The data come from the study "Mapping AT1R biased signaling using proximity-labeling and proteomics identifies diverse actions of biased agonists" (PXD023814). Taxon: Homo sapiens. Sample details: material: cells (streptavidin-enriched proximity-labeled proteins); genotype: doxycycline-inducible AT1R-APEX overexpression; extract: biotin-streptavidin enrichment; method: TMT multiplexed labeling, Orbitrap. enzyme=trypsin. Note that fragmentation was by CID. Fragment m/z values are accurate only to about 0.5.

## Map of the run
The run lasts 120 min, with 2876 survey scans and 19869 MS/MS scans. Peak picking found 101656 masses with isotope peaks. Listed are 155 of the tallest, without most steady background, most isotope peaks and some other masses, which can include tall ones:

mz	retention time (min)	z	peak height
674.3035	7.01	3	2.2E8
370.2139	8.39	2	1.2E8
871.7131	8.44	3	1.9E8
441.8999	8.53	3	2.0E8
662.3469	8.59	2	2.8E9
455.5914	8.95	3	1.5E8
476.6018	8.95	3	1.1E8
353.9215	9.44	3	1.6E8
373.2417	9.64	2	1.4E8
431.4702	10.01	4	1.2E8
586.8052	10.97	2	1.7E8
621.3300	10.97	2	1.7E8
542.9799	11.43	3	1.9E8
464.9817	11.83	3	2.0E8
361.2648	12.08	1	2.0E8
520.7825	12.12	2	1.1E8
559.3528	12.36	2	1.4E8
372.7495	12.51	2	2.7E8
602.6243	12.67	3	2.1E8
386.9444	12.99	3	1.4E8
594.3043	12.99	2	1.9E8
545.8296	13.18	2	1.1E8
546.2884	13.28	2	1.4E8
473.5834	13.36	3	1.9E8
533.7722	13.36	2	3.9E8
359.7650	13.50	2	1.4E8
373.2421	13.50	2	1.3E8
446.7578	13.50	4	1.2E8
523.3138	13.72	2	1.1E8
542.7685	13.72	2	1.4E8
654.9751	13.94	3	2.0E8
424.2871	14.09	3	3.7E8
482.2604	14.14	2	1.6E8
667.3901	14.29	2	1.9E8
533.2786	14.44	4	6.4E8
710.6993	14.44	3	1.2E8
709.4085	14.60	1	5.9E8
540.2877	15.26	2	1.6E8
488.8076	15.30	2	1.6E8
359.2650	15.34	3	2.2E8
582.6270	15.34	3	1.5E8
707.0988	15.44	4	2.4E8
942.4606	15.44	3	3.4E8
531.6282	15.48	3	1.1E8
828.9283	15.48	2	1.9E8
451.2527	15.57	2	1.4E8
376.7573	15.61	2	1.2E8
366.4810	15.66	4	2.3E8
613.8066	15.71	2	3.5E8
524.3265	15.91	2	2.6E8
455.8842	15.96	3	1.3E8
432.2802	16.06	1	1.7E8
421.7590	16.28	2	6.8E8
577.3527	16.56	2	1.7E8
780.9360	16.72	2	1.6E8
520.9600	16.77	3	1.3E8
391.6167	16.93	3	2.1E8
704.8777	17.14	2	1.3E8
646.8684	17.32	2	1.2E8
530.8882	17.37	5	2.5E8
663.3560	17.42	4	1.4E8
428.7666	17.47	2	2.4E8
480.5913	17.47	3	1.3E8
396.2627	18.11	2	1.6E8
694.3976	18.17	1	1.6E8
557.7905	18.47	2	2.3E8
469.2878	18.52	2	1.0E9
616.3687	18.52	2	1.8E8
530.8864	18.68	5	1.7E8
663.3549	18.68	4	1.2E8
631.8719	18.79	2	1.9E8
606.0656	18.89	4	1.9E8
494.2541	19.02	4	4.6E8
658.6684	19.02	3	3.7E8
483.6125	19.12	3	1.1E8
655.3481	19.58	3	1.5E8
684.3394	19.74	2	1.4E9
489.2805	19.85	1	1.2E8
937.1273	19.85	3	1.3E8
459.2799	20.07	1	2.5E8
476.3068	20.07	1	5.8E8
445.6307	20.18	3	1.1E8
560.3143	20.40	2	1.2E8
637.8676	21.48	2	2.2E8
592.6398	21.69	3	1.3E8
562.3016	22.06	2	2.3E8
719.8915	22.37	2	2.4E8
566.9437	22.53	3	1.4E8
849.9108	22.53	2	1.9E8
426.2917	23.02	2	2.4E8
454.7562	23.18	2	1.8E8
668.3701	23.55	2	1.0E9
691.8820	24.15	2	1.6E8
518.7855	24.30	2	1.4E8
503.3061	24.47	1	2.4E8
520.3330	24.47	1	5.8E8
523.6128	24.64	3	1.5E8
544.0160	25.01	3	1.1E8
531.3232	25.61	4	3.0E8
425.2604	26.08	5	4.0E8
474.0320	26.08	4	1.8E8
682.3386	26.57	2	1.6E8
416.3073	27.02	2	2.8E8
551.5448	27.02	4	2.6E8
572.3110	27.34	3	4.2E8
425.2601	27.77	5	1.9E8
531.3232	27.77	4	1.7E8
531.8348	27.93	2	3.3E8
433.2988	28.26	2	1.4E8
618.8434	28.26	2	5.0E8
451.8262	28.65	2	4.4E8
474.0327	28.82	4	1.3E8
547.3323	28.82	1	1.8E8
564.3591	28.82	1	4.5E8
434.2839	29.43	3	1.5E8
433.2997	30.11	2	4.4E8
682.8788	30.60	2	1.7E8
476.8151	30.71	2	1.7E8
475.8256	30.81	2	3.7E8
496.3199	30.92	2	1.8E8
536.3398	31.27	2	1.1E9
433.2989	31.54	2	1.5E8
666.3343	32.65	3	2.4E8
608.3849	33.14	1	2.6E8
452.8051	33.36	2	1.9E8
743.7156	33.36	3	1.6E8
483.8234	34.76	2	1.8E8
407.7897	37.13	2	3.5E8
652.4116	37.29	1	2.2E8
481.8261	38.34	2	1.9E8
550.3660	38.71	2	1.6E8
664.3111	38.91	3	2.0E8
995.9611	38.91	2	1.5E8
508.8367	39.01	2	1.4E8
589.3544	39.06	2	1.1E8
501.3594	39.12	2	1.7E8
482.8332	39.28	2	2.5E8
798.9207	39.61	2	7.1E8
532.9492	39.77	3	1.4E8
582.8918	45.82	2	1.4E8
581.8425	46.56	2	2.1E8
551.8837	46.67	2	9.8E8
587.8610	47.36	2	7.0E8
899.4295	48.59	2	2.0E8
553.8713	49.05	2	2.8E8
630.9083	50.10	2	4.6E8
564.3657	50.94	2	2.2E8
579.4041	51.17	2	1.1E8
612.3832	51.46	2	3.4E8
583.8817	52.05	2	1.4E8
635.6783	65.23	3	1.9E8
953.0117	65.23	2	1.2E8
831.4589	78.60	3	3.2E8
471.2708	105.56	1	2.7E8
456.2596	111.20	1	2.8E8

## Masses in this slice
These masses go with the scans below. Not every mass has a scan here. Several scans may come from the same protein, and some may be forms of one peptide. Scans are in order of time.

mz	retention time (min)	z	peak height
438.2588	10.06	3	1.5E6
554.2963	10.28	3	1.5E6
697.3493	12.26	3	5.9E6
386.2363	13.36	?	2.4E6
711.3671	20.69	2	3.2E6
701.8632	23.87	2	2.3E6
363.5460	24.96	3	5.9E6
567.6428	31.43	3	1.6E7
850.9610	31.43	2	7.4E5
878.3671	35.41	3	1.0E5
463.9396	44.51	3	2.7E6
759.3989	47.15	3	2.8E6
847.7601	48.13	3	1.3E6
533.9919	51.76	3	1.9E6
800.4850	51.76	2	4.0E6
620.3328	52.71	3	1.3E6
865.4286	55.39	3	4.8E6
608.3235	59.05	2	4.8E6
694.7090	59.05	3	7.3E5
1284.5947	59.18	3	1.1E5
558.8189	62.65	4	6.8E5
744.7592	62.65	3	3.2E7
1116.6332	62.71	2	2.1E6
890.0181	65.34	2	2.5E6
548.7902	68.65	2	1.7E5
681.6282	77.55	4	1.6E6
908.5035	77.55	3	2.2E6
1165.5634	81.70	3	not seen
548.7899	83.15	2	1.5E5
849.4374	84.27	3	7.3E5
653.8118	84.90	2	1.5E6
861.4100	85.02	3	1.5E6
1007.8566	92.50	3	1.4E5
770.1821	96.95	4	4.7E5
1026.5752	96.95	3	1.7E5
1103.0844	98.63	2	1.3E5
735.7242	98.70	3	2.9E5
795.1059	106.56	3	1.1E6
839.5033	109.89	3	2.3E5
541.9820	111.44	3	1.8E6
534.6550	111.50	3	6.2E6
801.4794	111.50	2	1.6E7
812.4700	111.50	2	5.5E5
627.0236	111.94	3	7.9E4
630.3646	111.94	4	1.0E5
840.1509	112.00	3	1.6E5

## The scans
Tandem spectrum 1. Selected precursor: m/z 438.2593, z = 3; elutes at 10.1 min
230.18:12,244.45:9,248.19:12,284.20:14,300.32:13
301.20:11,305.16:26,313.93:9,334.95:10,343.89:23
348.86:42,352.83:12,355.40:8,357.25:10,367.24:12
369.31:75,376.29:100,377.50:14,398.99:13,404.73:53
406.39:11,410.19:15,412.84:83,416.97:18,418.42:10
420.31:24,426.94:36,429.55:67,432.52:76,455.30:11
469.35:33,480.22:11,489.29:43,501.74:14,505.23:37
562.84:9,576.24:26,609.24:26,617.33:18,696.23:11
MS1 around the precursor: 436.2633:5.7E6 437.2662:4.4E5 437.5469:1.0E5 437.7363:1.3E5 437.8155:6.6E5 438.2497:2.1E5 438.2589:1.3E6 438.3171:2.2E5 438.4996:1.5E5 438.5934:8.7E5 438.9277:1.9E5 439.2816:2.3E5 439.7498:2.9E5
Explained peaks: y1 (376.29) | y2 (505.23) | y3 (576.24) | y4^2+ (352.83) | b1 (367.24) | b2 (480.22) | b3 (609.24) | b3^2+ (305.16) | b4^2+ (369.31) | b5^2+ (404.73) | b6^2+ (469.35) | precursor-18^3+ (432.52)
Best hit: (+229.16)-HLEQAEK(+229.16) (prob. 99%)

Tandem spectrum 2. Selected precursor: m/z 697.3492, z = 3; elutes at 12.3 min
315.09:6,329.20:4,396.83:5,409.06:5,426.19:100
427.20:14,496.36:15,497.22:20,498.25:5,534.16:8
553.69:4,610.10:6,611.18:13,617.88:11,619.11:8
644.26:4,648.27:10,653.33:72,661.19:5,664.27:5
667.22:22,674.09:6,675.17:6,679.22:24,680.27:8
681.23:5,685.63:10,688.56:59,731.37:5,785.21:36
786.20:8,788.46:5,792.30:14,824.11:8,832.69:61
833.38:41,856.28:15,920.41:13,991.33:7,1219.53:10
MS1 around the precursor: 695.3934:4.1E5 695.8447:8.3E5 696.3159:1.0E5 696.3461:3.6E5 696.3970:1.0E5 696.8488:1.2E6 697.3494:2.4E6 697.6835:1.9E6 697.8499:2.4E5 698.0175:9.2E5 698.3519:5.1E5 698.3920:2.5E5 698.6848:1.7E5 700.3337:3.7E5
Explained peaks: y3 (329.20) | y4 (426.19) | y5 (497.22) | y6 (611.18) | y8 (785.21) | y9 (856.28) | b5 (679.22) | b6 (792.30) | b7 (920.41) | b8 (991.33) | b8^2+ (496.36) | b9^2+ (553.69) | b10^2+ (617.88) | b11^2+ (653.33) | b15^2+ (832.69) | y4-17 (409.06) | b5-18 (661.19) | b11-18^2+ (644.26) | b13-18^2+ (731.37) | b14-18^2+ (788.46) | y4 isotope (427.20) | y5 isotope (498.25) | y8 isotope (786.20)
Best hit: (+229.16)-TSSSSLQADQASSNAPGPR (prob. 99%)

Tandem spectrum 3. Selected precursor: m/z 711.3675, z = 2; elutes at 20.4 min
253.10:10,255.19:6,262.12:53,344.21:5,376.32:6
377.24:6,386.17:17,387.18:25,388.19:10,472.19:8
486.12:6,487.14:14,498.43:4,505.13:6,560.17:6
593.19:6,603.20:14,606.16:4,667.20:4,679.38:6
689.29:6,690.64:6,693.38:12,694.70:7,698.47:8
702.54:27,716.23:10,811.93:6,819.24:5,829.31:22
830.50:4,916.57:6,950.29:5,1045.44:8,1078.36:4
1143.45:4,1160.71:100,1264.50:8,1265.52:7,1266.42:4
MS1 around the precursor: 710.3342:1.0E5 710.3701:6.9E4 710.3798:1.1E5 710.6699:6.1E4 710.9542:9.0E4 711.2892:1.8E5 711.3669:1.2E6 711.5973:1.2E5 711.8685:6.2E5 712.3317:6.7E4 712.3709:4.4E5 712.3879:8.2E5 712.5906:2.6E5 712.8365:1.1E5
Explained peaks: y2 (262.12) | y5 (593.19) | y7 (819.24) | y8 (950.29) | y9 (1078.36) | b1 (344.21) | b2 (472.19) | b3 (603.20) | b4 (716.23) | b5 (829.31) | b6 (916.57) | b7 (1045.44) | b8 (1160.71) | y6-17 (689.29) | b8-17 (1143.45) | precursor-18^2+ (702.54) | b5 isotope (830.50)
Best hit: (+229.16)-NQMLISEDSR (prob. 99%)

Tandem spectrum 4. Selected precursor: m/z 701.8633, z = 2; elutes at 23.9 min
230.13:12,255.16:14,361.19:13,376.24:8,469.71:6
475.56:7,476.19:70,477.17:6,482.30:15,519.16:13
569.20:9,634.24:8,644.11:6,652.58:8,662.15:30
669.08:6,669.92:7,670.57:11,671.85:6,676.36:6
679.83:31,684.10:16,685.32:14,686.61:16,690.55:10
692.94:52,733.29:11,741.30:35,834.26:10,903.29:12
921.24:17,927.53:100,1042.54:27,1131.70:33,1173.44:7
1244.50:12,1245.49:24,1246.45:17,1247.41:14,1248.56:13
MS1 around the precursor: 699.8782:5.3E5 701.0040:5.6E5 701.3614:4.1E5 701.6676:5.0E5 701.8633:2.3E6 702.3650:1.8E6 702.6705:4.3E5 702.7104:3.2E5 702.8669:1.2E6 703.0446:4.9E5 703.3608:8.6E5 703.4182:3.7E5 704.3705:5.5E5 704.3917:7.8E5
Explained peaks: y4 (482.30) | y5 (569.20) | y6 (670.57) | y7 (741.30) | y9 (927.53) | y10 (1042.54) | b1 (361.19) | b2 (476.19) | b4 (662.15) | b5 (733.29) | b6 (834.26) | b7 (921.24) | b9 (1131.70) | y2-17 (255.16) | b4-18 (644.11) | b7-18 (903.29) | a4 (634.24) | precursor-18^2+ (692.94) | b2 isotope (477.17)
Best hit: (+229.16)-MDGEATSPLPR (prob. 99%)

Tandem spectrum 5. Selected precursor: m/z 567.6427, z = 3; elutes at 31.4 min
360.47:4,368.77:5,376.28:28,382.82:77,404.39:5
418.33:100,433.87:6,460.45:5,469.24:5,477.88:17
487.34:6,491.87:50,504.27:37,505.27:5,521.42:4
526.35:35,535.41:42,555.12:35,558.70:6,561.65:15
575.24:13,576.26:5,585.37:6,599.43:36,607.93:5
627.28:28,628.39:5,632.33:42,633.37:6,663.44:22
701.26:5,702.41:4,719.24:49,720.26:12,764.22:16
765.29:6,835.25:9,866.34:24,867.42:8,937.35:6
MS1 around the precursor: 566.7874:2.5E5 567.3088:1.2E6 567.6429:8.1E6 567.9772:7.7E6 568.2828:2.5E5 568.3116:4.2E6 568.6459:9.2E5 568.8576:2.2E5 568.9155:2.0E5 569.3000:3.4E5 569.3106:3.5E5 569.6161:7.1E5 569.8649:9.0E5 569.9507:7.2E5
Explained peaks: y1 (376.28) | y2 (504.27) | y3 (575.24) | y4 (632.33) | y5 (719.24) | y6 (866.34) | y6^2+ (433.87) | y7 (937.35) | y7^2+ (469.24) | b3 (627.28) | b4 (764.22) | b4^2+ (382.82) | b5 (835.25) | b5^2+ (418.33) | b6^2+ (491.87) | b7^2+ (535.41) | b9^2+ (599.43) | b10^2+ (663.44) | y5-18 (701.26) | b7-18^2+ (526.35) | precursor-18^3+ (561.65) | y2 isotope (505.27) | y3 isotope (576.26) | b3 isotope (628.39) | y4 isotope (633.37) | y5 isotope (720.26) | b4 isotope (765.29) | y6 isotope (867.42)
Best hit: (+229.16)-SFYHAFSGAQK(+229.16) (prob. 99%)

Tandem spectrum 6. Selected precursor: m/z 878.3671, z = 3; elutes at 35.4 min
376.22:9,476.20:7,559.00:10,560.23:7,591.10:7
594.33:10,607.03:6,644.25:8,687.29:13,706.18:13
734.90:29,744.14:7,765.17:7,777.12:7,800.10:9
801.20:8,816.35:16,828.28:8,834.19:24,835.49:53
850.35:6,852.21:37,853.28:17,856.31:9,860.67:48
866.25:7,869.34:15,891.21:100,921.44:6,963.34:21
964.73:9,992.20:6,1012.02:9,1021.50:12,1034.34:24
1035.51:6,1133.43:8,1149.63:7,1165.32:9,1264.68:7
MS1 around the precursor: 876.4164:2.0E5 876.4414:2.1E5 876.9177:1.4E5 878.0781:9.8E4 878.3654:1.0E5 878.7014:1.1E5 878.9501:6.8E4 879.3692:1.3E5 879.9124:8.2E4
Explained peaks: y3 (476.20) | y4 (591.10) | y5 (706.18) | y7 (963.34) | y8 (1034.34) | y9 (1165.32) | y13^2+ (816.35) | b6 (687.29) | b12 (1133.43) | b15^2+ (734.90) | b16^2+ (800.10) | b14-18^2+ (644.25) | b18-18^2+ (891.21) | b17^2+ or y6 (835.49) | b19^2+ or y18-18^2+ (964.73) | y8 isotope (1035.51)
Best hit: (+229.16)-SAGNGAGGGGSMGDYMAQEDDWDR (prob. 99%)

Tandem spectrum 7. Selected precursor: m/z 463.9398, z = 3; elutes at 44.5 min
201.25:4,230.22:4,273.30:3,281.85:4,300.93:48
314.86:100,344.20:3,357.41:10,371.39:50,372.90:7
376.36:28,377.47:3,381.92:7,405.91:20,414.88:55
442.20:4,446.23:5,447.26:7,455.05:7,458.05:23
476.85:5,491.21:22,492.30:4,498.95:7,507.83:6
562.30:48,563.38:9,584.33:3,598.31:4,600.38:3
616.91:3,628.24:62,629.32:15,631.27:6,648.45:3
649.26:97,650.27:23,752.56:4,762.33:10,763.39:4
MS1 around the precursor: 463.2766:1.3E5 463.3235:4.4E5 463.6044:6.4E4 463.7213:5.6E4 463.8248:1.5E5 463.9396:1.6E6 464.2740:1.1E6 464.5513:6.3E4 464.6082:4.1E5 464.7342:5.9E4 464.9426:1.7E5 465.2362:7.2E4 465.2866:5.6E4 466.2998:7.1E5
Explained peaks: y1 (376.36) | y2 (562.30) | y3 (649.26) | y4 (762.33) | b1 (344.20) | b2 (491.21) | b3 (628.24) | b3^2+ (314.86) | b4^2+ (371.39) | b5^2+ (414.88) | b6^2+ (507.83) | y3-18 (631.27) | b5-18^2+ (405.91) | precursor-18^3+ (458.05) | y1 isotope (377.47) | b2 isotope (492.30) | y2 isotope (563.38) | b3 isotope (629.32) | y3 isotope (650.27) | y4 isotope (763.39)
Best hit: (+229.16)-NFHISWK(+229.16) (prob. 99%)

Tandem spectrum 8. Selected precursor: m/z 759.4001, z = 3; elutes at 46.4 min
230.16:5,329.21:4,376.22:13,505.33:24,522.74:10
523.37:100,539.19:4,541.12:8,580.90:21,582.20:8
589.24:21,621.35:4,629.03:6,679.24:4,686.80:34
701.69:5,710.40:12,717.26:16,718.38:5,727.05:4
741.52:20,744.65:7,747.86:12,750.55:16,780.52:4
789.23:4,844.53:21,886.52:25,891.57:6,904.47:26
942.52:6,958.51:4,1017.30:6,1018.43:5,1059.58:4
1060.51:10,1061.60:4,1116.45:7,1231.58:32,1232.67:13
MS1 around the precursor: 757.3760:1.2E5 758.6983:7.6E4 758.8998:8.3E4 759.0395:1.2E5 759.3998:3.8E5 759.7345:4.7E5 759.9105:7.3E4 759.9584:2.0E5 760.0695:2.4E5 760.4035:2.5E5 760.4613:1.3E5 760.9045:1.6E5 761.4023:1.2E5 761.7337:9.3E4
Explained peaks: y1 (376.22) | y2 (505.33) | y4 (717.26) | y7^2+ (523.37) | y8^2+ (580.90) | y10^2+ (686.80) | y11^2+ (744.65) | y13^2+ (844.53) | y15^2+ (958.51) | b3 (589.24) | b5 (789.23) | b6 (904.47) | b7 (1017.30) | b8 (1116.45) | b9 (1231.58) | b12^2+ (780.52) | b14^2+ (886.52) | y9-18^2+ (621.35) | y4 isotope (718.38) | b9 isotope (1232.67)
Best hit: (+229.16)-MLDAEDIVN(+0.98)TARPDEK(+229.16) (prob. 99%)

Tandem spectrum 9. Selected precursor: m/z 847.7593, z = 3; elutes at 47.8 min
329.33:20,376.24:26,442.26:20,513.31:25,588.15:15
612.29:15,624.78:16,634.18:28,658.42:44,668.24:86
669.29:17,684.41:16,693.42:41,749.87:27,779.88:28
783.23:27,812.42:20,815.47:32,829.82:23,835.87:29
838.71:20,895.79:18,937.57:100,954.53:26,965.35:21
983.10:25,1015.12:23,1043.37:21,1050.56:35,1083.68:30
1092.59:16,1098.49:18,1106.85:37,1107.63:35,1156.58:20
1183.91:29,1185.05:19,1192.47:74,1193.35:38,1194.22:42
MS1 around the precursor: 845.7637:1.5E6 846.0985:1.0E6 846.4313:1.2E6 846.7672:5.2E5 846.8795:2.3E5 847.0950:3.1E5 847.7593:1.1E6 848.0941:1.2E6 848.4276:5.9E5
Explained peaks: y1 (376.24) | y3 (668.24) | y4 (783.23) | y6 (1043.37) | y7 (1156.58) | y10^2+ (779.88) | y14^2+ (1015.12) | y15^2+ (1050.56) | y16^2+ (1106.85) | b1 (329.33) | b2 (442.26) | b3 (513.31) | b4 (612.29) | b9^2+ (624.78) | b10^2+ (693.42) | b11^2+ (749.87) | b12^2+ (815.47) | b14^2+ (937.57) | b16^2+ (1083.68) | b10-18^2+ (684.41) | y13^2+ or b7-18 (965.35) | y3 isotope (669.29)
Best hit: (+229.16)-VLAVNQENEHLMEDYEK(+229.16), carrying a sodium ion in place of a proton (+21.982 Da) at an undetermined site (prob. 90%)

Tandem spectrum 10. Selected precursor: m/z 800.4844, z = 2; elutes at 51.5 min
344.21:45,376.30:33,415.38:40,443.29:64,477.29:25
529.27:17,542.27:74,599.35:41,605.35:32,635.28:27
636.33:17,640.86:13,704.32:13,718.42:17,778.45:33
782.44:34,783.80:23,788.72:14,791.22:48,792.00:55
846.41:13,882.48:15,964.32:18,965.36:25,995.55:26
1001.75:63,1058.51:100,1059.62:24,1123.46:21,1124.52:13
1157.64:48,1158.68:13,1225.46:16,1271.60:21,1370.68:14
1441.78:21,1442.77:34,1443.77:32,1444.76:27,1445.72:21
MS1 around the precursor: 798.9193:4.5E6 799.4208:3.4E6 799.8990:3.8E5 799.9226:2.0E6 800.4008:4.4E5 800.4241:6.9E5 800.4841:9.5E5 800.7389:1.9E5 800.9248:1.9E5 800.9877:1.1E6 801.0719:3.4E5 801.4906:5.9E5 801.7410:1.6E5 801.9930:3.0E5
Explained peaks: y1 (376.30) | y2 (477.29) | y3 (605.35) | y4 (718.42) | y6 (1001.75) | y7 (1058.51) | y8 (1157.64) | b1 (344.21) | b2 (443.29) | b3 (542.27) | b4 (599.35) | b6 (882.48) | b7 (995.55) | a2 (415.38) | precursor-18^2+ (791.22) | y7 isotope (1059.62) | y8 isotope (1158.68)
Best hit: (+229.16)-NVVGPWIQTK(+229.16) (prob. 99%)

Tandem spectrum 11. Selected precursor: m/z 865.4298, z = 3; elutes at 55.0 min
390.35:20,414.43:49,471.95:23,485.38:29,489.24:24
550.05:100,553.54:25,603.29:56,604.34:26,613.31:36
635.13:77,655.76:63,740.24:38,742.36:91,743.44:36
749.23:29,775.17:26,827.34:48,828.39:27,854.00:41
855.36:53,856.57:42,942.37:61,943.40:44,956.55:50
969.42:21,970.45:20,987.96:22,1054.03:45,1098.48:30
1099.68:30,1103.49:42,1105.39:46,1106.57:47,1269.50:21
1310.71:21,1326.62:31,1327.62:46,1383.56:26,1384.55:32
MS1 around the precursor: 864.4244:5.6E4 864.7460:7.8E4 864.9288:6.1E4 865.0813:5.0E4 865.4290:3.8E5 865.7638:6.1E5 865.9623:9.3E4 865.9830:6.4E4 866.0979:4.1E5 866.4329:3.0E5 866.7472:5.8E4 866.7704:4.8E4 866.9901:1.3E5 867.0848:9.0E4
Explained peaks: y4 (489.24) | y5 (603.29) | y6 (740.24) | y7 (827.34) | y8 (942.37) | y8^2+ (471.95) | y9 (1105.39) | y10^2+ (635.13) | y11 (1383.56) | y12^2+ (749.23) | b4 (613.31) | b5 (742.36) | b6 (855.36) | b7 (969.42) | b8 (1098.48) | b10 (1326.62) | b17^2+ (1103.49) | b3 or b7^2+ (485.38) | b15-17^2+ or b15-18^2+ (987.96) | y5 isotope (604.34) | b5 isotope (743.44) | y7 isotope (828.39) | y8 isotope (943.40)
Best hit: (+229.16)-AIAQELNELDYYDSHNVNTR (prob. 99%)

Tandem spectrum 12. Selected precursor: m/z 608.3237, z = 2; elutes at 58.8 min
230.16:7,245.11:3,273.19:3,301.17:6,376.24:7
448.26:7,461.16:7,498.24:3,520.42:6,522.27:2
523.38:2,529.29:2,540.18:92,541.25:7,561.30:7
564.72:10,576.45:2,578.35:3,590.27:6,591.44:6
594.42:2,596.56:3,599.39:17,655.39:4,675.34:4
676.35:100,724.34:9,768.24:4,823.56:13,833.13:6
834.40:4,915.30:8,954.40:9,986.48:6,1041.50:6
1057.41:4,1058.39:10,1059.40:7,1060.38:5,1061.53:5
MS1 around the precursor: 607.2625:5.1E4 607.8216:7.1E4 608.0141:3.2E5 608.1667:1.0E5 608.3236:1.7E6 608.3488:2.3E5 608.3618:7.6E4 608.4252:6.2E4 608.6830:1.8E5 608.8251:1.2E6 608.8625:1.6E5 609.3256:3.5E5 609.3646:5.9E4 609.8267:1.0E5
Explained peaks: y4 (540.18) | y5 (655.39) | b1 (301.17) | b2 (448.26) | b3 (561.30) | b4 (676.35) | b5 (823.56) | b6 (954.40) | b7 (1041.50) | y2-17 (245.11) | y4-18 (522.27) | a1 (273.19) | precursor-18^2+ (599.39) | y4 isotope (541.25)
Best hit: (+229.16)-AFIDFMSR (prob. 99%)

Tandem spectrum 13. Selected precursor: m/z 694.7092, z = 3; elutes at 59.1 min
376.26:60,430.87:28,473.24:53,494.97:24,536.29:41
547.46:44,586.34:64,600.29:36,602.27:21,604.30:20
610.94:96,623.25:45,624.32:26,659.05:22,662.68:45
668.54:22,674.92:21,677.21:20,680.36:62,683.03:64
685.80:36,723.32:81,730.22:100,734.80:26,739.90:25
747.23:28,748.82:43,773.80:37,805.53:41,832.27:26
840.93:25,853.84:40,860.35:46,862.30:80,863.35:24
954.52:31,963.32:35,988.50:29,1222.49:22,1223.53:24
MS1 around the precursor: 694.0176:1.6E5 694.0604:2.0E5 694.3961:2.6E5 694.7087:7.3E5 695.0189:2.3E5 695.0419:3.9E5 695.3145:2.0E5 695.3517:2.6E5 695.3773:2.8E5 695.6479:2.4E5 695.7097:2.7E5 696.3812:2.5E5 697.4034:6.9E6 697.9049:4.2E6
Explained peaks: y4 (473.24) | y5 (586.34) | y6 (723.32) | y7 (860.35) | y7^2+ (430.87) | y8 (988.50) | y10^2+ (610.94) | y11^2+ (668.54) | b4 (600.29) | b5 (747.23) | b6 (862.30) | b7 (963.32) | b8^2+ (547.46) | b9 (1222.49) | b10^2+ (680.36) | b11^2+ (748.82) | b12^2+ (805.53) | b13^2+ (840.93) | b15^2+ (954.52) | b11-18^2+ (739.90) | y8^2+ or y12^3+ (494.97) | b13-18^2+ or b13-17^2+ (832.27) | b6 isotope (863.35)
Best hit: (+229.16)-ASVLFDTMQHHLALNR (prob. 99%)

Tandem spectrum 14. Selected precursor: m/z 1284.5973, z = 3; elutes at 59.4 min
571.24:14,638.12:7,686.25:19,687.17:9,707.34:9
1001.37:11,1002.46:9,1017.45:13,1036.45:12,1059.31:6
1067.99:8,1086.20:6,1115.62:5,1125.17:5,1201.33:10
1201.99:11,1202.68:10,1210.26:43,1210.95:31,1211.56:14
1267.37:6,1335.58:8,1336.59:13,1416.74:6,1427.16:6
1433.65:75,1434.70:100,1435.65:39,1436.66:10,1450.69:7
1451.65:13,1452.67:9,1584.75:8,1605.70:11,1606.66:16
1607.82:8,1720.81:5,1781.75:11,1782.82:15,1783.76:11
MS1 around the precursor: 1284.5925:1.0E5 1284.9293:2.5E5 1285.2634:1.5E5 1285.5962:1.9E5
Explained peaks: y4 (707.34) | y9 (1336.59) | y10 (1433.65) | y12 (1605.70) | y17^2+ (1036.45) | y20^2+ (1201.99) | b3 (571.24) | b4 (686.25) | b10 (1335.58) | b11 (1450.69) | b14 (1781.75) | b17^2+ (1017.45) | b21^2+ (1210.26) | b25^2+ (1427.16) | y10-17 (1416.74) | b4 isotope (687.17) | b14 isotope (1782.82)
Best hit: (+229.16)-LLDDISNGYDDSEDGGHTLGDPSYSYETTEK(+229.16) (prob. 90%)

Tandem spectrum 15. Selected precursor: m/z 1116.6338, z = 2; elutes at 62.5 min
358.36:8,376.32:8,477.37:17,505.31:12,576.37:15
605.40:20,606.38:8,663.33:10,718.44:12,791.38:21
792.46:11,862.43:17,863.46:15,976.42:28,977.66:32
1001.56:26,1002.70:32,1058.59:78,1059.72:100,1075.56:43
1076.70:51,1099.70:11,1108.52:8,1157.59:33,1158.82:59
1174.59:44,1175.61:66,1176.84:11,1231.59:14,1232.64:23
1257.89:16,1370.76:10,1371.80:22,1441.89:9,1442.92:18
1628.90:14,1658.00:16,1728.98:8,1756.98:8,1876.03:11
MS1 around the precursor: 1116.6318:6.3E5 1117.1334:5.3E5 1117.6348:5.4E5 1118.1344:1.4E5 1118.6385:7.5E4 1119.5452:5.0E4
Relative to scan 10, the neutral mass is about 632.30 Da heavier. Recurring here: that scan's y1, y2, y3, y4, y6, y7 and y8. Shifted by that mass: that scan's b1 to 976.42 (b7 here), b2 to 1075.56 (b8 here), b3 to 1174.59 (b9 here), b4 to 1231.59 (b10 here).
Explained peaks: y1 (376.32) | y2 (477.37) | y3 (605.40) | y4 (718.44) | y6 (1001.56) | y7 (1058.59) | y8 (1157.59) | y10 (1370.76) | y11 (1441.89) | b2 (505.31) | b3 (576.37) | b4 (663.33) | b5 (791.38) | b6 (862.43) | b7 (976.42) | b8 (1075.56) | b9 (1174.59) | b10 (1231.59) | y3 isotope (606.38) | b5 isotope (792.46)
Best hit: (+229.16)-QFASQANVVGPWIQTK(+229.16) (prob. 99%)

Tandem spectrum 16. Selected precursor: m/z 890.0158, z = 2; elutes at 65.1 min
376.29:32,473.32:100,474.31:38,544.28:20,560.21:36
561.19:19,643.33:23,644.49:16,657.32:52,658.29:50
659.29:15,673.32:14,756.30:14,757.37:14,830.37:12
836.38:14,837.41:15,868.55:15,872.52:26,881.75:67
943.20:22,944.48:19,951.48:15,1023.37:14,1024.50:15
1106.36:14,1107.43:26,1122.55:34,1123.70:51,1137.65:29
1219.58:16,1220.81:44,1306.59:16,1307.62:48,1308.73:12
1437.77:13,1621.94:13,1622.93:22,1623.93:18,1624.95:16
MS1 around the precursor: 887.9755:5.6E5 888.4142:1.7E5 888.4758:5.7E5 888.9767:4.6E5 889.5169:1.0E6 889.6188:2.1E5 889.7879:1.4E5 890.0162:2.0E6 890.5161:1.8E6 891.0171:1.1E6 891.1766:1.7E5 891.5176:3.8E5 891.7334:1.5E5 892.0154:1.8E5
Explained peaks: y1 (376.29) | y2 (473.32) | y3 (560.21) | y4 (673.32) | y5 (836.38) | b4 (544.28) | b5 (643.33) | b9 (1219.58) | b10 (1306.59) | precursor-17^2+ (881.75) | y2 isotope (474.31)
Best hit: (+229.16)-GSIGVWNYISPK(+229.16) (prob. 98%)

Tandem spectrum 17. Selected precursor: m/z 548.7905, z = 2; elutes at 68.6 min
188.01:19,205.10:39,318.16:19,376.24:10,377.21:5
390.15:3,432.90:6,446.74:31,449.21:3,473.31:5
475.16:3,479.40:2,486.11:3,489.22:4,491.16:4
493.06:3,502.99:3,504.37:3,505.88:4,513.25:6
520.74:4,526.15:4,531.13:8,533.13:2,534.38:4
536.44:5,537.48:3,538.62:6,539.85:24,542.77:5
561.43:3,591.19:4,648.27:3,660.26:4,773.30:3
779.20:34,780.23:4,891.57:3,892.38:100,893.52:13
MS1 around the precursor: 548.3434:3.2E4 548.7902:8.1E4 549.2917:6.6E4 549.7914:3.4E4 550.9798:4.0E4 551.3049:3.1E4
Explained peaks: y1 (205.10) | y2 (318.16) | y3 (449.21) | b3 (591.19) | b4 (648.27) | b5 (779.20) | b6 (892.38) | y1-17 (188.01) | precursor-18^2+ (539.85) | b5 isotope (780.23) | b6 isotope (893.52)
Best hit: (+229.16)-M(+15.99)TLGMIW (prob. 99%)

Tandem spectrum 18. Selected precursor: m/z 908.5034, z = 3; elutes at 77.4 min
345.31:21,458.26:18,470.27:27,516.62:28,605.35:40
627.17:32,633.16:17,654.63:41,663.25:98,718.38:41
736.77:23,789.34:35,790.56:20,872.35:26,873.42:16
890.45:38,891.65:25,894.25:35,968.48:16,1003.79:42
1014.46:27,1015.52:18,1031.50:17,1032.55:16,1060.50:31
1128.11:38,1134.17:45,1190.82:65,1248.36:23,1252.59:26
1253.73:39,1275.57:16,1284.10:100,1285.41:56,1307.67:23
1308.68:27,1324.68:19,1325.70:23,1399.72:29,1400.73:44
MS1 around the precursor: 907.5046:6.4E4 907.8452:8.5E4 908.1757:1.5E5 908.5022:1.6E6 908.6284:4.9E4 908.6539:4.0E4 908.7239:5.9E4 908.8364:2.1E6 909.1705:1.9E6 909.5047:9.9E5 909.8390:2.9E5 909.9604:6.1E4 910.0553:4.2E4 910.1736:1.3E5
Explained peaks: y4 (470.27) | y9 (1031.50) | y12 (1324.68) | y12^2+ (663.25) | y13^2+ (736.77) | y17^2+ (968.48) | y18^2+ (1003.79) | y19^2+ (1060.50) | b2 (458.26) | b3 (605.35) | b4 (718.38) | b5 (789.34) | b6 (890.45) | b9 (1252.59) | b10 (1399.72) | b18^2+ (1128.11) | b21^2+ (1275.57) | y9-17 (1014.46) | y12-17 (1307.67) | y9-17 isotope (1015.52)
Best hit: (+229.16)-DLFIATYQAFPPVPNPPRPPTR (prob. 99%)

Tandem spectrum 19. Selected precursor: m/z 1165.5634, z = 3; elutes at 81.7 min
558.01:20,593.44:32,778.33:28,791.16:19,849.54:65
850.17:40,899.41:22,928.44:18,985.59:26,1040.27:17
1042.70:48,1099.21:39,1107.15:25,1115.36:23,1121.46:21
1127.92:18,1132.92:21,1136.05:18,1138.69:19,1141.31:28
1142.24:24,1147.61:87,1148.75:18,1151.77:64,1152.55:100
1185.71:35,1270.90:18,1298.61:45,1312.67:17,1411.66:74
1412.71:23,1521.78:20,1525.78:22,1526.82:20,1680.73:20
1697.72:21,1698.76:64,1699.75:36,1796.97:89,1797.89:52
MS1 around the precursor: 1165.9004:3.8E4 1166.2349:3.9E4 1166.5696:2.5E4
Explained peaks: y5 (778.33) | y7 (1040.27) | y8 (1141.31) | y13 (1698.76) | y17^2+ (1042.70) | y18^2+ (1099.21) | b6 (928.44) | b8^2+ (558.01) | b9 (1185.71) | b9^2+ (593.44) | b10 (1298.61) | b11 (1411.66) | b12 (1525.78) | b14 (1697.72) | b14^2+ (849.54) | b15 (1796.97) | b19-18^2+ (1132.92) | y14^2+ or b15^2+ (899.41) | y16^2+ or b7 (985.59) | y13-18 or b14-17 (1680.73) | b11 isotope (1412.71) | b12 isotope (1526.82) | y13 isotope (1699.75)
Best hit: (+229.16)-VPNDC(+57.02)LGEALINGDVPMEEATDFSEADK(+229.16) (prob. 90%)

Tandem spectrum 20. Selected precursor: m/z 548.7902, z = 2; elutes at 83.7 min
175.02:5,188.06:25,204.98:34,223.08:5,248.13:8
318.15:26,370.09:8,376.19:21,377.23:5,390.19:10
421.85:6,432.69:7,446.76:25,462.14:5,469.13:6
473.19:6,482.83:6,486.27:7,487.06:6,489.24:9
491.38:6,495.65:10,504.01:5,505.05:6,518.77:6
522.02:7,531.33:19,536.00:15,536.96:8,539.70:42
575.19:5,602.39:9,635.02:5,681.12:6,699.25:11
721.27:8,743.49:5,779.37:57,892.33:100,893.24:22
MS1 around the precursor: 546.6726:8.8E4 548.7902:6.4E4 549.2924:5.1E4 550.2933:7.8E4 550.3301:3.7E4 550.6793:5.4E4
Same precursor as scan 17, but 15 min later. A modification may sit on another residue here, which would move the fragments between the two sites. Shared peaks include that scan's b5, b6, y1 and y2.
Explained peaks: y1 (204.98) | y2 (318.15) | y4 (522.02) | b2 (462.14) | b3 (575.19) | b5 (779.37) | b6 (892.33) | precursor-18^2+ (539.70) | b6 isotope (893.24)
Best hit: (+229.16)-MTLGM(+15.99)IW (prob. 75%); (+229.16)-M(+15.99)TLGMIW (prob. 20%)

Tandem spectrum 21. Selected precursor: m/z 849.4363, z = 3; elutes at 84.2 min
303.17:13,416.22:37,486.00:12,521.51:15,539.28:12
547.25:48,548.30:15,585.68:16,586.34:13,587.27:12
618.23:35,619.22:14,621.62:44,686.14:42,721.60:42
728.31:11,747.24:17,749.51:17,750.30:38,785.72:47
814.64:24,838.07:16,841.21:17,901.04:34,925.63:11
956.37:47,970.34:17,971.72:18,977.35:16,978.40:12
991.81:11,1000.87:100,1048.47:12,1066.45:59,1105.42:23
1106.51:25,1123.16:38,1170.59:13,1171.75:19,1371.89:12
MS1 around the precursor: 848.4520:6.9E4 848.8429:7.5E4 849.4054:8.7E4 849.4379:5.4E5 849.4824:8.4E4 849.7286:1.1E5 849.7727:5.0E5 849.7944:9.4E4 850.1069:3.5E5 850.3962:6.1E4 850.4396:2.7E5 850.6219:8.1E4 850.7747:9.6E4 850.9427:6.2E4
Explained peaks: y2 (303.17) | y4 (547.25) | y5 (618.23) | y6 (747.24) | y8 (977.35) | y9 (1048.47) | y10 (1105.42) | b5 (728.31) | b7 (970.34) | b9 (1170.59) | b11^2+ (686.14) | b12^2+ (721.60) | b13^2+ (750.30) | b14^2+ (785.72) | b18^2+ (1000.87) | b2 or y3 (416.22) | y20^2+ or b19^2+ (1066.45) | y4 isotope (548.30) | y5 isotope (619.22) | y8 isotope (978.40)
Best hit: (+229.16)-VSLQALEAEAEAGAETEAMLQR (prob. 99%)

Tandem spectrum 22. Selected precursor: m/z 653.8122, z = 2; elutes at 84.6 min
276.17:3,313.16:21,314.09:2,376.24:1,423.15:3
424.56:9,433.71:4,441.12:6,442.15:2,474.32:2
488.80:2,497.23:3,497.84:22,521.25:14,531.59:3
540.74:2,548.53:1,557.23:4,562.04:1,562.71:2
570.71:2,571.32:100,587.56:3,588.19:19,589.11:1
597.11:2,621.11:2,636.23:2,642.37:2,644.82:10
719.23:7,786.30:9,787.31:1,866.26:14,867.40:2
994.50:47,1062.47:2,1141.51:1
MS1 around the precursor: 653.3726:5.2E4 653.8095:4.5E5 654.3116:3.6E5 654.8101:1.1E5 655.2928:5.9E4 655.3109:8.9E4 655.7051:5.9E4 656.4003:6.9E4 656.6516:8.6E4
Explained peaks: y2 (313.16) | y3 (441.12) | y4 (588.19) | y6 (786.30) | b2 (521.25) | b4 (719.23) | b5 (866.26) | b6 (994.50) | b7 (1141.51) | y3-18 (423.15) | precursor-18^2+ (644.82) | y3 isotope (442.15) | y4 isotope (589.11) | y6 isotope (787.31) | b5 isotope (867.40)
Best hit: (+229.16)-C(+57.02)MPTFQFF (prob. 99%)

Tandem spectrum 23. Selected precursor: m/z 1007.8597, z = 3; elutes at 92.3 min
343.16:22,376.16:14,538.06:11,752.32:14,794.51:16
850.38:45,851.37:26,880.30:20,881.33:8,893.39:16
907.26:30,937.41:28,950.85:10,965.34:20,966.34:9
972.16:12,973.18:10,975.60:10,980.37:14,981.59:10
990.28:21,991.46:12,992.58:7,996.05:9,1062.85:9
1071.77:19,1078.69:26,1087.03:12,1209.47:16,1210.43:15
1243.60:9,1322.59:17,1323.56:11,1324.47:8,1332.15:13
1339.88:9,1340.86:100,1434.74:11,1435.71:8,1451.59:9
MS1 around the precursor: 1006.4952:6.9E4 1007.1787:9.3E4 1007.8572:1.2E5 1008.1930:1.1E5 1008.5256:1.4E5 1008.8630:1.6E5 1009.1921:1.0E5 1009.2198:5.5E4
Explained peaks: y1 (376.16) | y4 (850.38) | y5 (965.34) | y7 (1209.47) | y8 (1322.59) | y10^2+ (794.51) | y15^2+ (1071.77) | y18^2+ (1243.60) | y20^2+ (1339.88) | b1 (343.16) | b6 (880.30) | b11 (1434.74) | b14^2+ (907.26) | b17^2+ (1087.03) | y4 isotope (851.37) | b6 isotope (881.33) | y5 isotope (966.34) | y7 isotope (1210.43) | b11 isotope (1435.71)
Best hit: (+229.16)-LPPPMDC(+57.02)PIALHQLMLDC(+57.02)WQK(+229.16) (prob. 99%)

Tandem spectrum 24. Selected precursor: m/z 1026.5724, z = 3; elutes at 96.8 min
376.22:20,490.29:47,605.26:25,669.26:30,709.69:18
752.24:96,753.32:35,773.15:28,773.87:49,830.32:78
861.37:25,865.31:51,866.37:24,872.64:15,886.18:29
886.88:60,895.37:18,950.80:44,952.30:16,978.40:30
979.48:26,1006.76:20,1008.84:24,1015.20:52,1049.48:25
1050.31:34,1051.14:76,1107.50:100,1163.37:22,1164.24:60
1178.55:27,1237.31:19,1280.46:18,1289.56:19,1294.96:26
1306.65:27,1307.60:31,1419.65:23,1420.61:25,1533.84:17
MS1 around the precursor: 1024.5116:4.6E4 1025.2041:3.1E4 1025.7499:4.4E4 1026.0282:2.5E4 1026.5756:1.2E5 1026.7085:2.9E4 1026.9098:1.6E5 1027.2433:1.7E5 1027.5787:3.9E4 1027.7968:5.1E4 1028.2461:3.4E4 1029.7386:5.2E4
Explained peaks: y1 (376.22) | y2 (490.29) | y3 (605.26) | y4 (752.24) | y5 (865.31) | y6 (978.40) | y7 (1049.48) | y8 (1178.55) | y9 (1306.65) | y10 (1419.65) | b4 (669.26) | b6 (895.37) | b9 (1280.46) | b10^2+ (709.69) | b11^2+ (773.87) | b12^2+ (830.32) | b13^2+ (886.88) | b14^2+ (950.80) | b15^2+ (1015.20) | b16^2+ (1050.31) | b17^2+ (1107.50) | b18^2+ (1163.37) | b19^2+ (1237.31) | b20^2+ (1294.96) | y9-17 (1289.56) | y4 isotope (753.32) | y5 isotope (866.37) | y10 isotope (1420.61)
Best hit: (+229.16)-PNLDLLEQQHQLIQEALIFDNK(+229.16) (prob. 99%)

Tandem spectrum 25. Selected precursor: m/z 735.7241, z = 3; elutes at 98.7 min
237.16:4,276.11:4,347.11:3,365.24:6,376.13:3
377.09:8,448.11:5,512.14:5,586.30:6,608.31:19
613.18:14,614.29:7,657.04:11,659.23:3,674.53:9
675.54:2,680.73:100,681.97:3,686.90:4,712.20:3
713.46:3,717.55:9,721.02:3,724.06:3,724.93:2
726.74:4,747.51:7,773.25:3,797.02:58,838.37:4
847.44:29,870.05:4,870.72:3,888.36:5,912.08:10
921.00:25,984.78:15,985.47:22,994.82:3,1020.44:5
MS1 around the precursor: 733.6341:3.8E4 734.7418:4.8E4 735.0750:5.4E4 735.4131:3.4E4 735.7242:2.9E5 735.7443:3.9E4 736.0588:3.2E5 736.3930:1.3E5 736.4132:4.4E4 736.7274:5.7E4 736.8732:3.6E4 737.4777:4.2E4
Explained peaks: y2 (237.16) | y4 (512.14) | y5 (613.18) | y6 (712.20) | y12^2+ (659.23) | b5 (773.25) | b6 (888.36) | b7 (985.47) | b12^2+ (747.51) | b13^2+ (797.02) | b14^2+ (847.44) | b15^2+ (921.00) | b16^2+ (984.78) | b17^2+ (1020.44) | y3-18 (347.11) | b14-18^2+ (838.37) | b15-18^2+ (912.08) | y5 isotope (614.29)
Best hit: (+229.16)-IMSLVDPNHSGLVTFQAF (prob. 99%)

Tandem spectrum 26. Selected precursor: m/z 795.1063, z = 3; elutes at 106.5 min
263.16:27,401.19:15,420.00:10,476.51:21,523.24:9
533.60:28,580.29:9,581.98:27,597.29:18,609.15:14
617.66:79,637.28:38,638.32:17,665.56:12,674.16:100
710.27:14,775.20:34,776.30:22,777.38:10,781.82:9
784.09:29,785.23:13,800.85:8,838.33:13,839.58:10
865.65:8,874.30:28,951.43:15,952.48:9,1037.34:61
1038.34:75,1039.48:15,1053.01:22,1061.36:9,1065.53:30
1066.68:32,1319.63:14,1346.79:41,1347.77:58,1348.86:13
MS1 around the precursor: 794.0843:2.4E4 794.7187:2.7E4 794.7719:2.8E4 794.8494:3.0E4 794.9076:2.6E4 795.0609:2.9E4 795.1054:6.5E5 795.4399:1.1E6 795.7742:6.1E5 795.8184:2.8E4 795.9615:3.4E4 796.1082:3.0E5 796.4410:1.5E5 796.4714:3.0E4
Explained peaks: y2 (263.16) | y4 (523.24) | y6 (637.28) | y10 (1037.34) | b2 (401.19) | b4 (597.29) | b5 (710.27) | b6 (838.33) | b7 (951.43) | b8 (1065.53) | b9^2+ (581.98) | b10^2+ (617.66) | b11 (1346.79) | b11^2+ (674.16) | b14^2+ (800.85) | b15^2+ (874.30) | b19^2+ (1061.36) | y5 or b4-17 (580.29) | y6 isotope (638.32) | b7 isotope (952.48)
Best hit: (+229.16)-GNPVLQLNPALPGVFGGPYPF (prob. 99%)

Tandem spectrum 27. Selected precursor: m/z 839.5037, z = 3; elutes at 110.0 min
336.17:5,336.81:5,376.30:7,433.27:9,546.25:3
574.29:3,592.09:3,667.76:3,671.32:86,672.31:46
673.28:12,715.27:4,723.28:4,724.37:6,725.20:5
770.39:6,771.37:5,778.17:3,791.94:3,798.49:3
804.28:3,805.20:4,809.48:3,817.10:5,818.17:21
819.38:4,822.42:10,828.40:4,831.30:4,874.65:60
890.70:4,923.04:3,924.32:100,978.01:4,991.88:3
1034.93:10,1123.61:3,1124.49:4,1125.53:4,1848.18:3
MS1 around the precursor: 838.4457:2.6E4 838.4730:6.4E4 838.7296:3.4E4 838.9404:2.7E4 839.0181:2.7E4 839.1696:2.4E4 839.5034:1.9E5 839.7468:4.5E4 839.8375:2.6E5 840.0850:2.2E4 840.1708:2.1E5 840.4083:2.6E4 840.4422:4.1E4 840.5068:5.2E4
Explained peaks: y1 (376.30) | y3 (574.29) | y4 (671.32) | y4^2+ (336.17) | y5 (770.39) | y8^2+ (592.09) | b4 (798.49) | b7 (1123.61) | b9^2+ (667.76) | b10^2+ (724.37) | y6-18^2+ (433.27) | b10-18^2+ (715.27) | y4 isotope (672.31)
Best hit: (+229.16)-YYELLLVNPIWLVPPTK(+229.16) (prob. 90%)

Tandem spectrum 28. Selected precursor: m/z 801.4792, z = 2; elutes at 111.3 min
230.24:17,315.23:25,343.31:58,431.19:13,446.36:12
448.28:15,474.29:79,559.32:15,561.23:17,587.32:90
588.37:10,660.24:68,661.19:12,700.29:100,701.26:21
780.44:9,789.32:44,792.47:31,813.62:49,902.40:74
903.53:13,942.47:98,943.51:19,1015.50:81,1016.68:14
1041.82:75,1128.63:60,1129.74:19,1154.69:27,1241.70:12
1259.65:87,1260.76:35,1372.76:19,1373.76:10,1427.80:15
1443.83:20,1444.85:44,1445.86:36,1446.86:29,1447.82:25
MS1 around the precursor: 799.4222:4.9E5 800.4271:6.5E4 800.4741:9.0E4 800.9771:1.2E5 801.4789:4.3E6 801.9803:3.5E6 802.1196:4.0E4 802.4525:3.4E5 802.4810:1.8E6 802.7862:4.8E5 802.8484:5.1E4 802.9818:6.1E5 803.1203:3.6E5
Explained peaks: y4 (448.28) | y5 (561.23) | y6 (660.24) | y7 (789.32) | y8 (902.40) | y9 (1015.50) | y10 (1128.63) | y11 (1259.65) | b1 (343.31) | b2 (474.29) | b3 (587.32) | b4 (700.29) | b5 (813.62) | b6 (942.47) | b8 (1154.69) | b9 (1241.70) | b11 (1427.80) | y4-17 (431.19) | a1 (315.23) | a2 (446.36) | a3 (559.32) | precursor-18^2+ (792.47) | b3 isotope (588.37) | y6 isotope (661.19) | b4 isotope (701.26) | y8 isotope (903.53) | b6 isotope (943.51) | y9 isotope (1016.68) | y10 isotope (1129.74) | y11 isotope (1260.76)
Best hit: (+229.16)-LMLLLEVISGER (prob. 99%)

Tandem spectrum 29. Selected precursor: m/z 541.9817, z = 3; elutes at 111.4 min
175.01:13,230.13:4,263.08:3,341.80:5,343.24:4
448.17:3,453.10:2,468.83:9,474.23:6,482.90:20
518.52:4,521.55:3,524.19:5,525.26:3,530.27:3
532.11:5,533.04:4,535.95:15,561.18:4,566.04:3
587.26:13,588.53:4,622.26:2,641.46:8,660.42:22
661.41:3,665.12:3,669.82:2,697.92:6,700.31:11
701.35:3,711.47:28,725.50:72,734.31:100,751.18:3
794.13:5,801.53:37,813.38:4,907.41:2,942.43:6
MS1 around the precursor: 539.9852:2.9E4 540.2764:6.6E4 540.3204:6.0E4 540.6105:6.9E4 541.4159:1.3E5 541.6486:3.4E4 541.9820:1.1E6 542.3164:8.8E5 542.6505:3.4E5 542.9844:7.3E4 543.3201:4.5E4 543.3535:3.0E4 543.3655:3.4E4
Against scan 28, the neutral mass is about 21.98 Da heavier. Recurring here: scan 28's b1, b2, b3, b4, b5, y4 and y5.
Explained peaks: y1 (175.01) | y4 (448.17) | y5 (561.18) | y11^2+ (641.46) | b1 (343.24) | b2 (474.23) | b3 (587.26) | b4 (700.31) | b5 (813.38) | b6^2+ (482.90) | b11^2+ (725.50) | y6 or b10^2+ (660.42) | precursor-18^3+ (535.95) | b4 isotope (701.35)
Best hit: (+229.16)-LMLLLEVISGER, carrying a sodium ion in place of a proton (+21.982 Da) at an undetermined site (prob. 90%)

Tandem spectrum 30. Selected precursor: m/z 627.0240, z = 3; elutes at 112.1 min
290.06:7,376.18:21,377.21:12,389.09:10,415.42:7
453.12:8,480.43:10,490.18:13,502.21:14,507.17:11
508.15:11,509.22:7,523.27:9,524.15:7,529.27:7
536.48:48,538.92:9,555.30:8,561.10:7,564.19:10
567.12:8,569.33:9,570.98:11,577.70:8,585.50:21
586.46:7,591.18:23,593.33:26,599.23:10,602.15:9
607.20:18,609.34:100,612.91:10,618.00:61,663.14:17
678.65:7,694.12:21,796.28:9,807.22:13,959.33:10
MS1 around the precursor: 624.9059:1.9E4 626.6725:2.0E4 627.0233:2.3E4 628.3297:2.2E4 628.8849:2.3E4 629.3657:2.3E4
Explained peaks: y2 (290.06) | y3 (389.09) | y5 (607.20) | y6 (694.12) | y7 (807.22) | b3 (529.27) | b7 (959.33) | b7^2+ (480.43) | b9^2+ (593.33) | b8^2+ or y4 (536.48)
Best hit: (+229.16)-VSLMGLEILSAFVDR (prob. 99%)

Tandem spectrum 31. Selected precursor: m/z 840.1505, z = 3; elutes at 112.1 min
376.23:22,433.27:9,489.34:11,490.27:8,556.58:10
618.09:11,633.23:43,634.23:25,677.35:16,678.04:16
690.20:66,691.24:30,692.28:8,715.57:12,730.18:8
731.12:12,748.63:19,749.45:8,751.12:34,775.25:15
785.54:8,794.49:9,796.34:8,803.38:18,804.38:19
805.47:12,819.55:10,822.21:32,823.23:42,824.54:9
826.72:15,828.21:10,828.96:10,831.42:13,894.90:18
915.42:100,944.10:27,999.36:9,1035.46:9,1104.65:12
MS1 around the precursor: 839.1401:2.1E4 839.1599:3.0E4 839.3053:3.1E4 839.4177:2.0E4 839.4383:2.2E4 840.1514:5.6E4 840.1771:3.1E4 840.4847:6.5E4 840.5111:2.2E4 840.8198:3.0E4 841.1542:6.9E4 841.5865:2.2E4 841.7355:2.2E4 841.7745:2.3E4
Explained peaks: y1 (376.23) | y3 (633.23) | y4 (690.20) | y5 (803.38) | b7 (999.36) | b10^2+ (677.35) | b11^2+ (751.12) | b12^2+ (794.49) | b14^2+ (915.42) | b12-18^2+ or y5-18 (785.54) | y4 isotope (691.24)
Best hit: (+229.16)-DVTEVLILQLFSQIGPC(+57.02)K(+229.16) (prob. 90%)

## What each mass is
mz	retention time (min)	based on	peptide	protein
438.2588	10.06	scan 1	(+229.16)-HLEQAEK(+229.16)	ACTN4
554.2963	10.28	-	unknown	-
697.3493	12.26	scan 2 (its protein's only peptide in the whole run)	(+229.16)-TSSSSLQADQASSNAPGPR	ZDHHC8 (rests on one peptide)
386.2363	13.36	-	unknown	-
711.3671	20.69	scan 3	(+229.16)-NQMLISEDSR	PTK7
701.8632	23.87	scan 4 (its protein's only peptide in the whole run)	(+229.16)-MDGEATSPLPR	PHLDB1 (rests on one peptide)
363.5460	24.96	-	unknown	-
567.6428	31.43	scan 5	(+229.16)-SFYHAFSGAQK(+229.16)	ACTN4 (or a close relative)
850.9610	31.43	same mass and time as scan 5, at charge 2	(+229.16)-SFYHAFSGAQK(+229.16)	ACTN4 (or a close relative)
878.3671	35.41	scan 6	(+229.16)-SAGNGAGGGGSMGDYMAQEDDWDR	ACTN4
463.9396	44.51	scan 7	(+229.16)-NFHISWK(+229.16)	ACTN4 (or a close relative)
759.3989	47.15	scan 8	(+229.16)-MLDAEDIVN(+0.98)TARPDEK(+229.16)	ACTN4
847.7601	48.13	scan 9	(+229.16)-VLAVNQENEHLMEDYEK(+229.16), carrying a sodium ion in place of a proton (+21.982 Da) at an undetermined site	ACTN4
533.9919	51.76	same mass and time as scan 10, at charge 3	(+229.16)-NVVGPWIQTK(+229.16)	ACTN4
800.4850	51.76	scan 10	(+229.16)-NVVGPWIQTK(+229.16)	ACTN4
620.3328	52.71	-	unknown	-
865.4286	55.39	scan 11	(+229.16)-AIAQELNELDYYDSHNVNTR	ACTN4
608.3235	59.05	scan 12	(+229.16)-AFIDFMSR	ACTN4 (or a close relative)
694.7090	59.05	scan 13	(+229.16)-ASVLFDTMQHHLALNR	MAP1B
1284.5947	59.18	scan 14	(+229.16)-LLDDISNGYDDSEDGGHTLGDPSYSYETTEK(+229.16)	MAP1B
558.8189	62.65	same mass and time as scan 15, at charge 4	(+229.16)-QFASQANVVGPWIQTK(+229.16)	ACTN4
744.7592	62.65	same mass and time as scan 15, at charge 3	(+229.16)-QFASQANVVGPWIQTK(+229.16)	ACTN4
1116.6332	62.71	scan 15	(+229.16)-QFASQANVVGPWIQTK(+229.16)	ACTN4
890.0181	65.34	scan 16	(+229.16)-GSIGVWNYISPK(+229.16)	SLC6A15
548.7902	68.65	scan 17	(+229.16)-M(+15.99)TLGMIW	ACTN4 (or a close relative)
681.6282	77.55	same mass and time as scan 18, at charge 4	(+229.16)-DLFIATYQAFPPVPNPPRPPTR	ARRB2
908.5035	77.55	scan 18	(+229.16)-DLFIATYQAFPPVPNPPRPPTR	ARRB2
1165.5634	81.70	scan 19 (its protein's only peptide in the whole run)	(+229.16)-VPNDC(+57.02)LGEALINGDVPMEEATDFSEADK(+229.16)	PRKD2 (rests on one peptide)
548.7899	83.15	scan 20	(+229.16)-MTLGM(+15.99)IW (site uncertain)	ACTN4 (or a close relative)
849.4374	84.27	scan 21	(+229.16)-VSLQALEAEAEAGAETEAMLQR	NHSL3
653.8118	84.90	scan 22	(+229.16)-C(+57.02)MPTFQFF	TXN
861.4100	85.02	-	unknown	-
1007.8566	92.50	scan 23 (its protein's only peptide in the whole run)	(+229.16)-LPPPMDC(+57.02)PIALHQLMLDC(+57.02)WQK(+229.16)	EPHA4 (rests on one peptide)
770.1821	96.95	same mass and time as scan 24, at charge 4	(+229.16)-PNLDLLEQQHQLIQEALIFDNK(+229.16)	ACTN4
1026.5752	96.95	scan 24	(+229.16)-PNLDLLEQQHQLIQEALIFDNK(+229.16)	ACTN4
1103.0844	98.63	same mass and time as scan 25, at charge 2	(+229.16)-IMSLVDPNHSGLVTFQAF	ACTN4
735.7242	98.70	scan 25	(+229.16)-IMSLVDPNHSGLVTFQAF	ACTN4
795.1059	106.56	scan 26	(+229.16)-GNPVLQLNPALPGVFGGPYPF	ATP6V0A1
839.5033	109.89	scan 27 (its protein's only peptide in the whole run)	(+229.16)-YYELLLVNPIWLVPPTK(+229.16)	CLCC1 (rests on one peptide)
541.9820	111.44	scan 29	(+229.16)-LMLLLEVISGER plus a sodium ion in place of a proton (+21.982 Da), site not determined	ACTN4 (or a close relative)
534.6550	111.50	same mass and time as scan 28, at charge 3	(+229.16)-LMLLLEVISGER	ACTN4 (or a close relative)
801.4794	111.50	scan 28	(+229.16)-LMLLLEVISGER	ACTN4 (or a close relative)
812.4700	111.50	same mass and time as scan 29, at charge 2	(+229.16)-LMLLLEVISGER with a sodium ion in place of a proton (+21.982 Da) (unlocalised)	ACTN4 (or a close relative)
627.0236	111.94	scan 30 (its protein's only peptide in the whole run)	(+229.16)-VSLMGLEILSAFVDR	CLASP2 (rests on one peptide)
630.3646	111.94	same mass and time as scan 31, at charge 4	(+229.16)-DVTEVLILQLFSQIGPC(+57.02)K(+229.16)	TIAL1
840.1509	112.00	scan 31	(+229.16)-DVTEVLILQLFSQIGPC(+57.02)K(+229.16)	TIAL1

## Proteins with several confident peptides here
- Scans 1, 5, 6, 7, 8, 9, 10, 11, 12, 15, 17, 20, 24, 25, 28 and 29: 14 peptides of Alpha-actinin-4 (ACTN4, O43707). These scans cover residues 17-40, 84-95, 141-147, 187-193, 240-255, 263-273, 284-300, 389-395, 475-494, 653-668, 702-723 and 814-837 of its 911 residues. 5 of the peptides could also come from a close relative.
- Scans 13 and 14: 2 peptides of Microtubule-associated protein 1B (MAP1B, P46821). These scans cover residues 1834-1849 and 1983-2013 of its 2468 residues.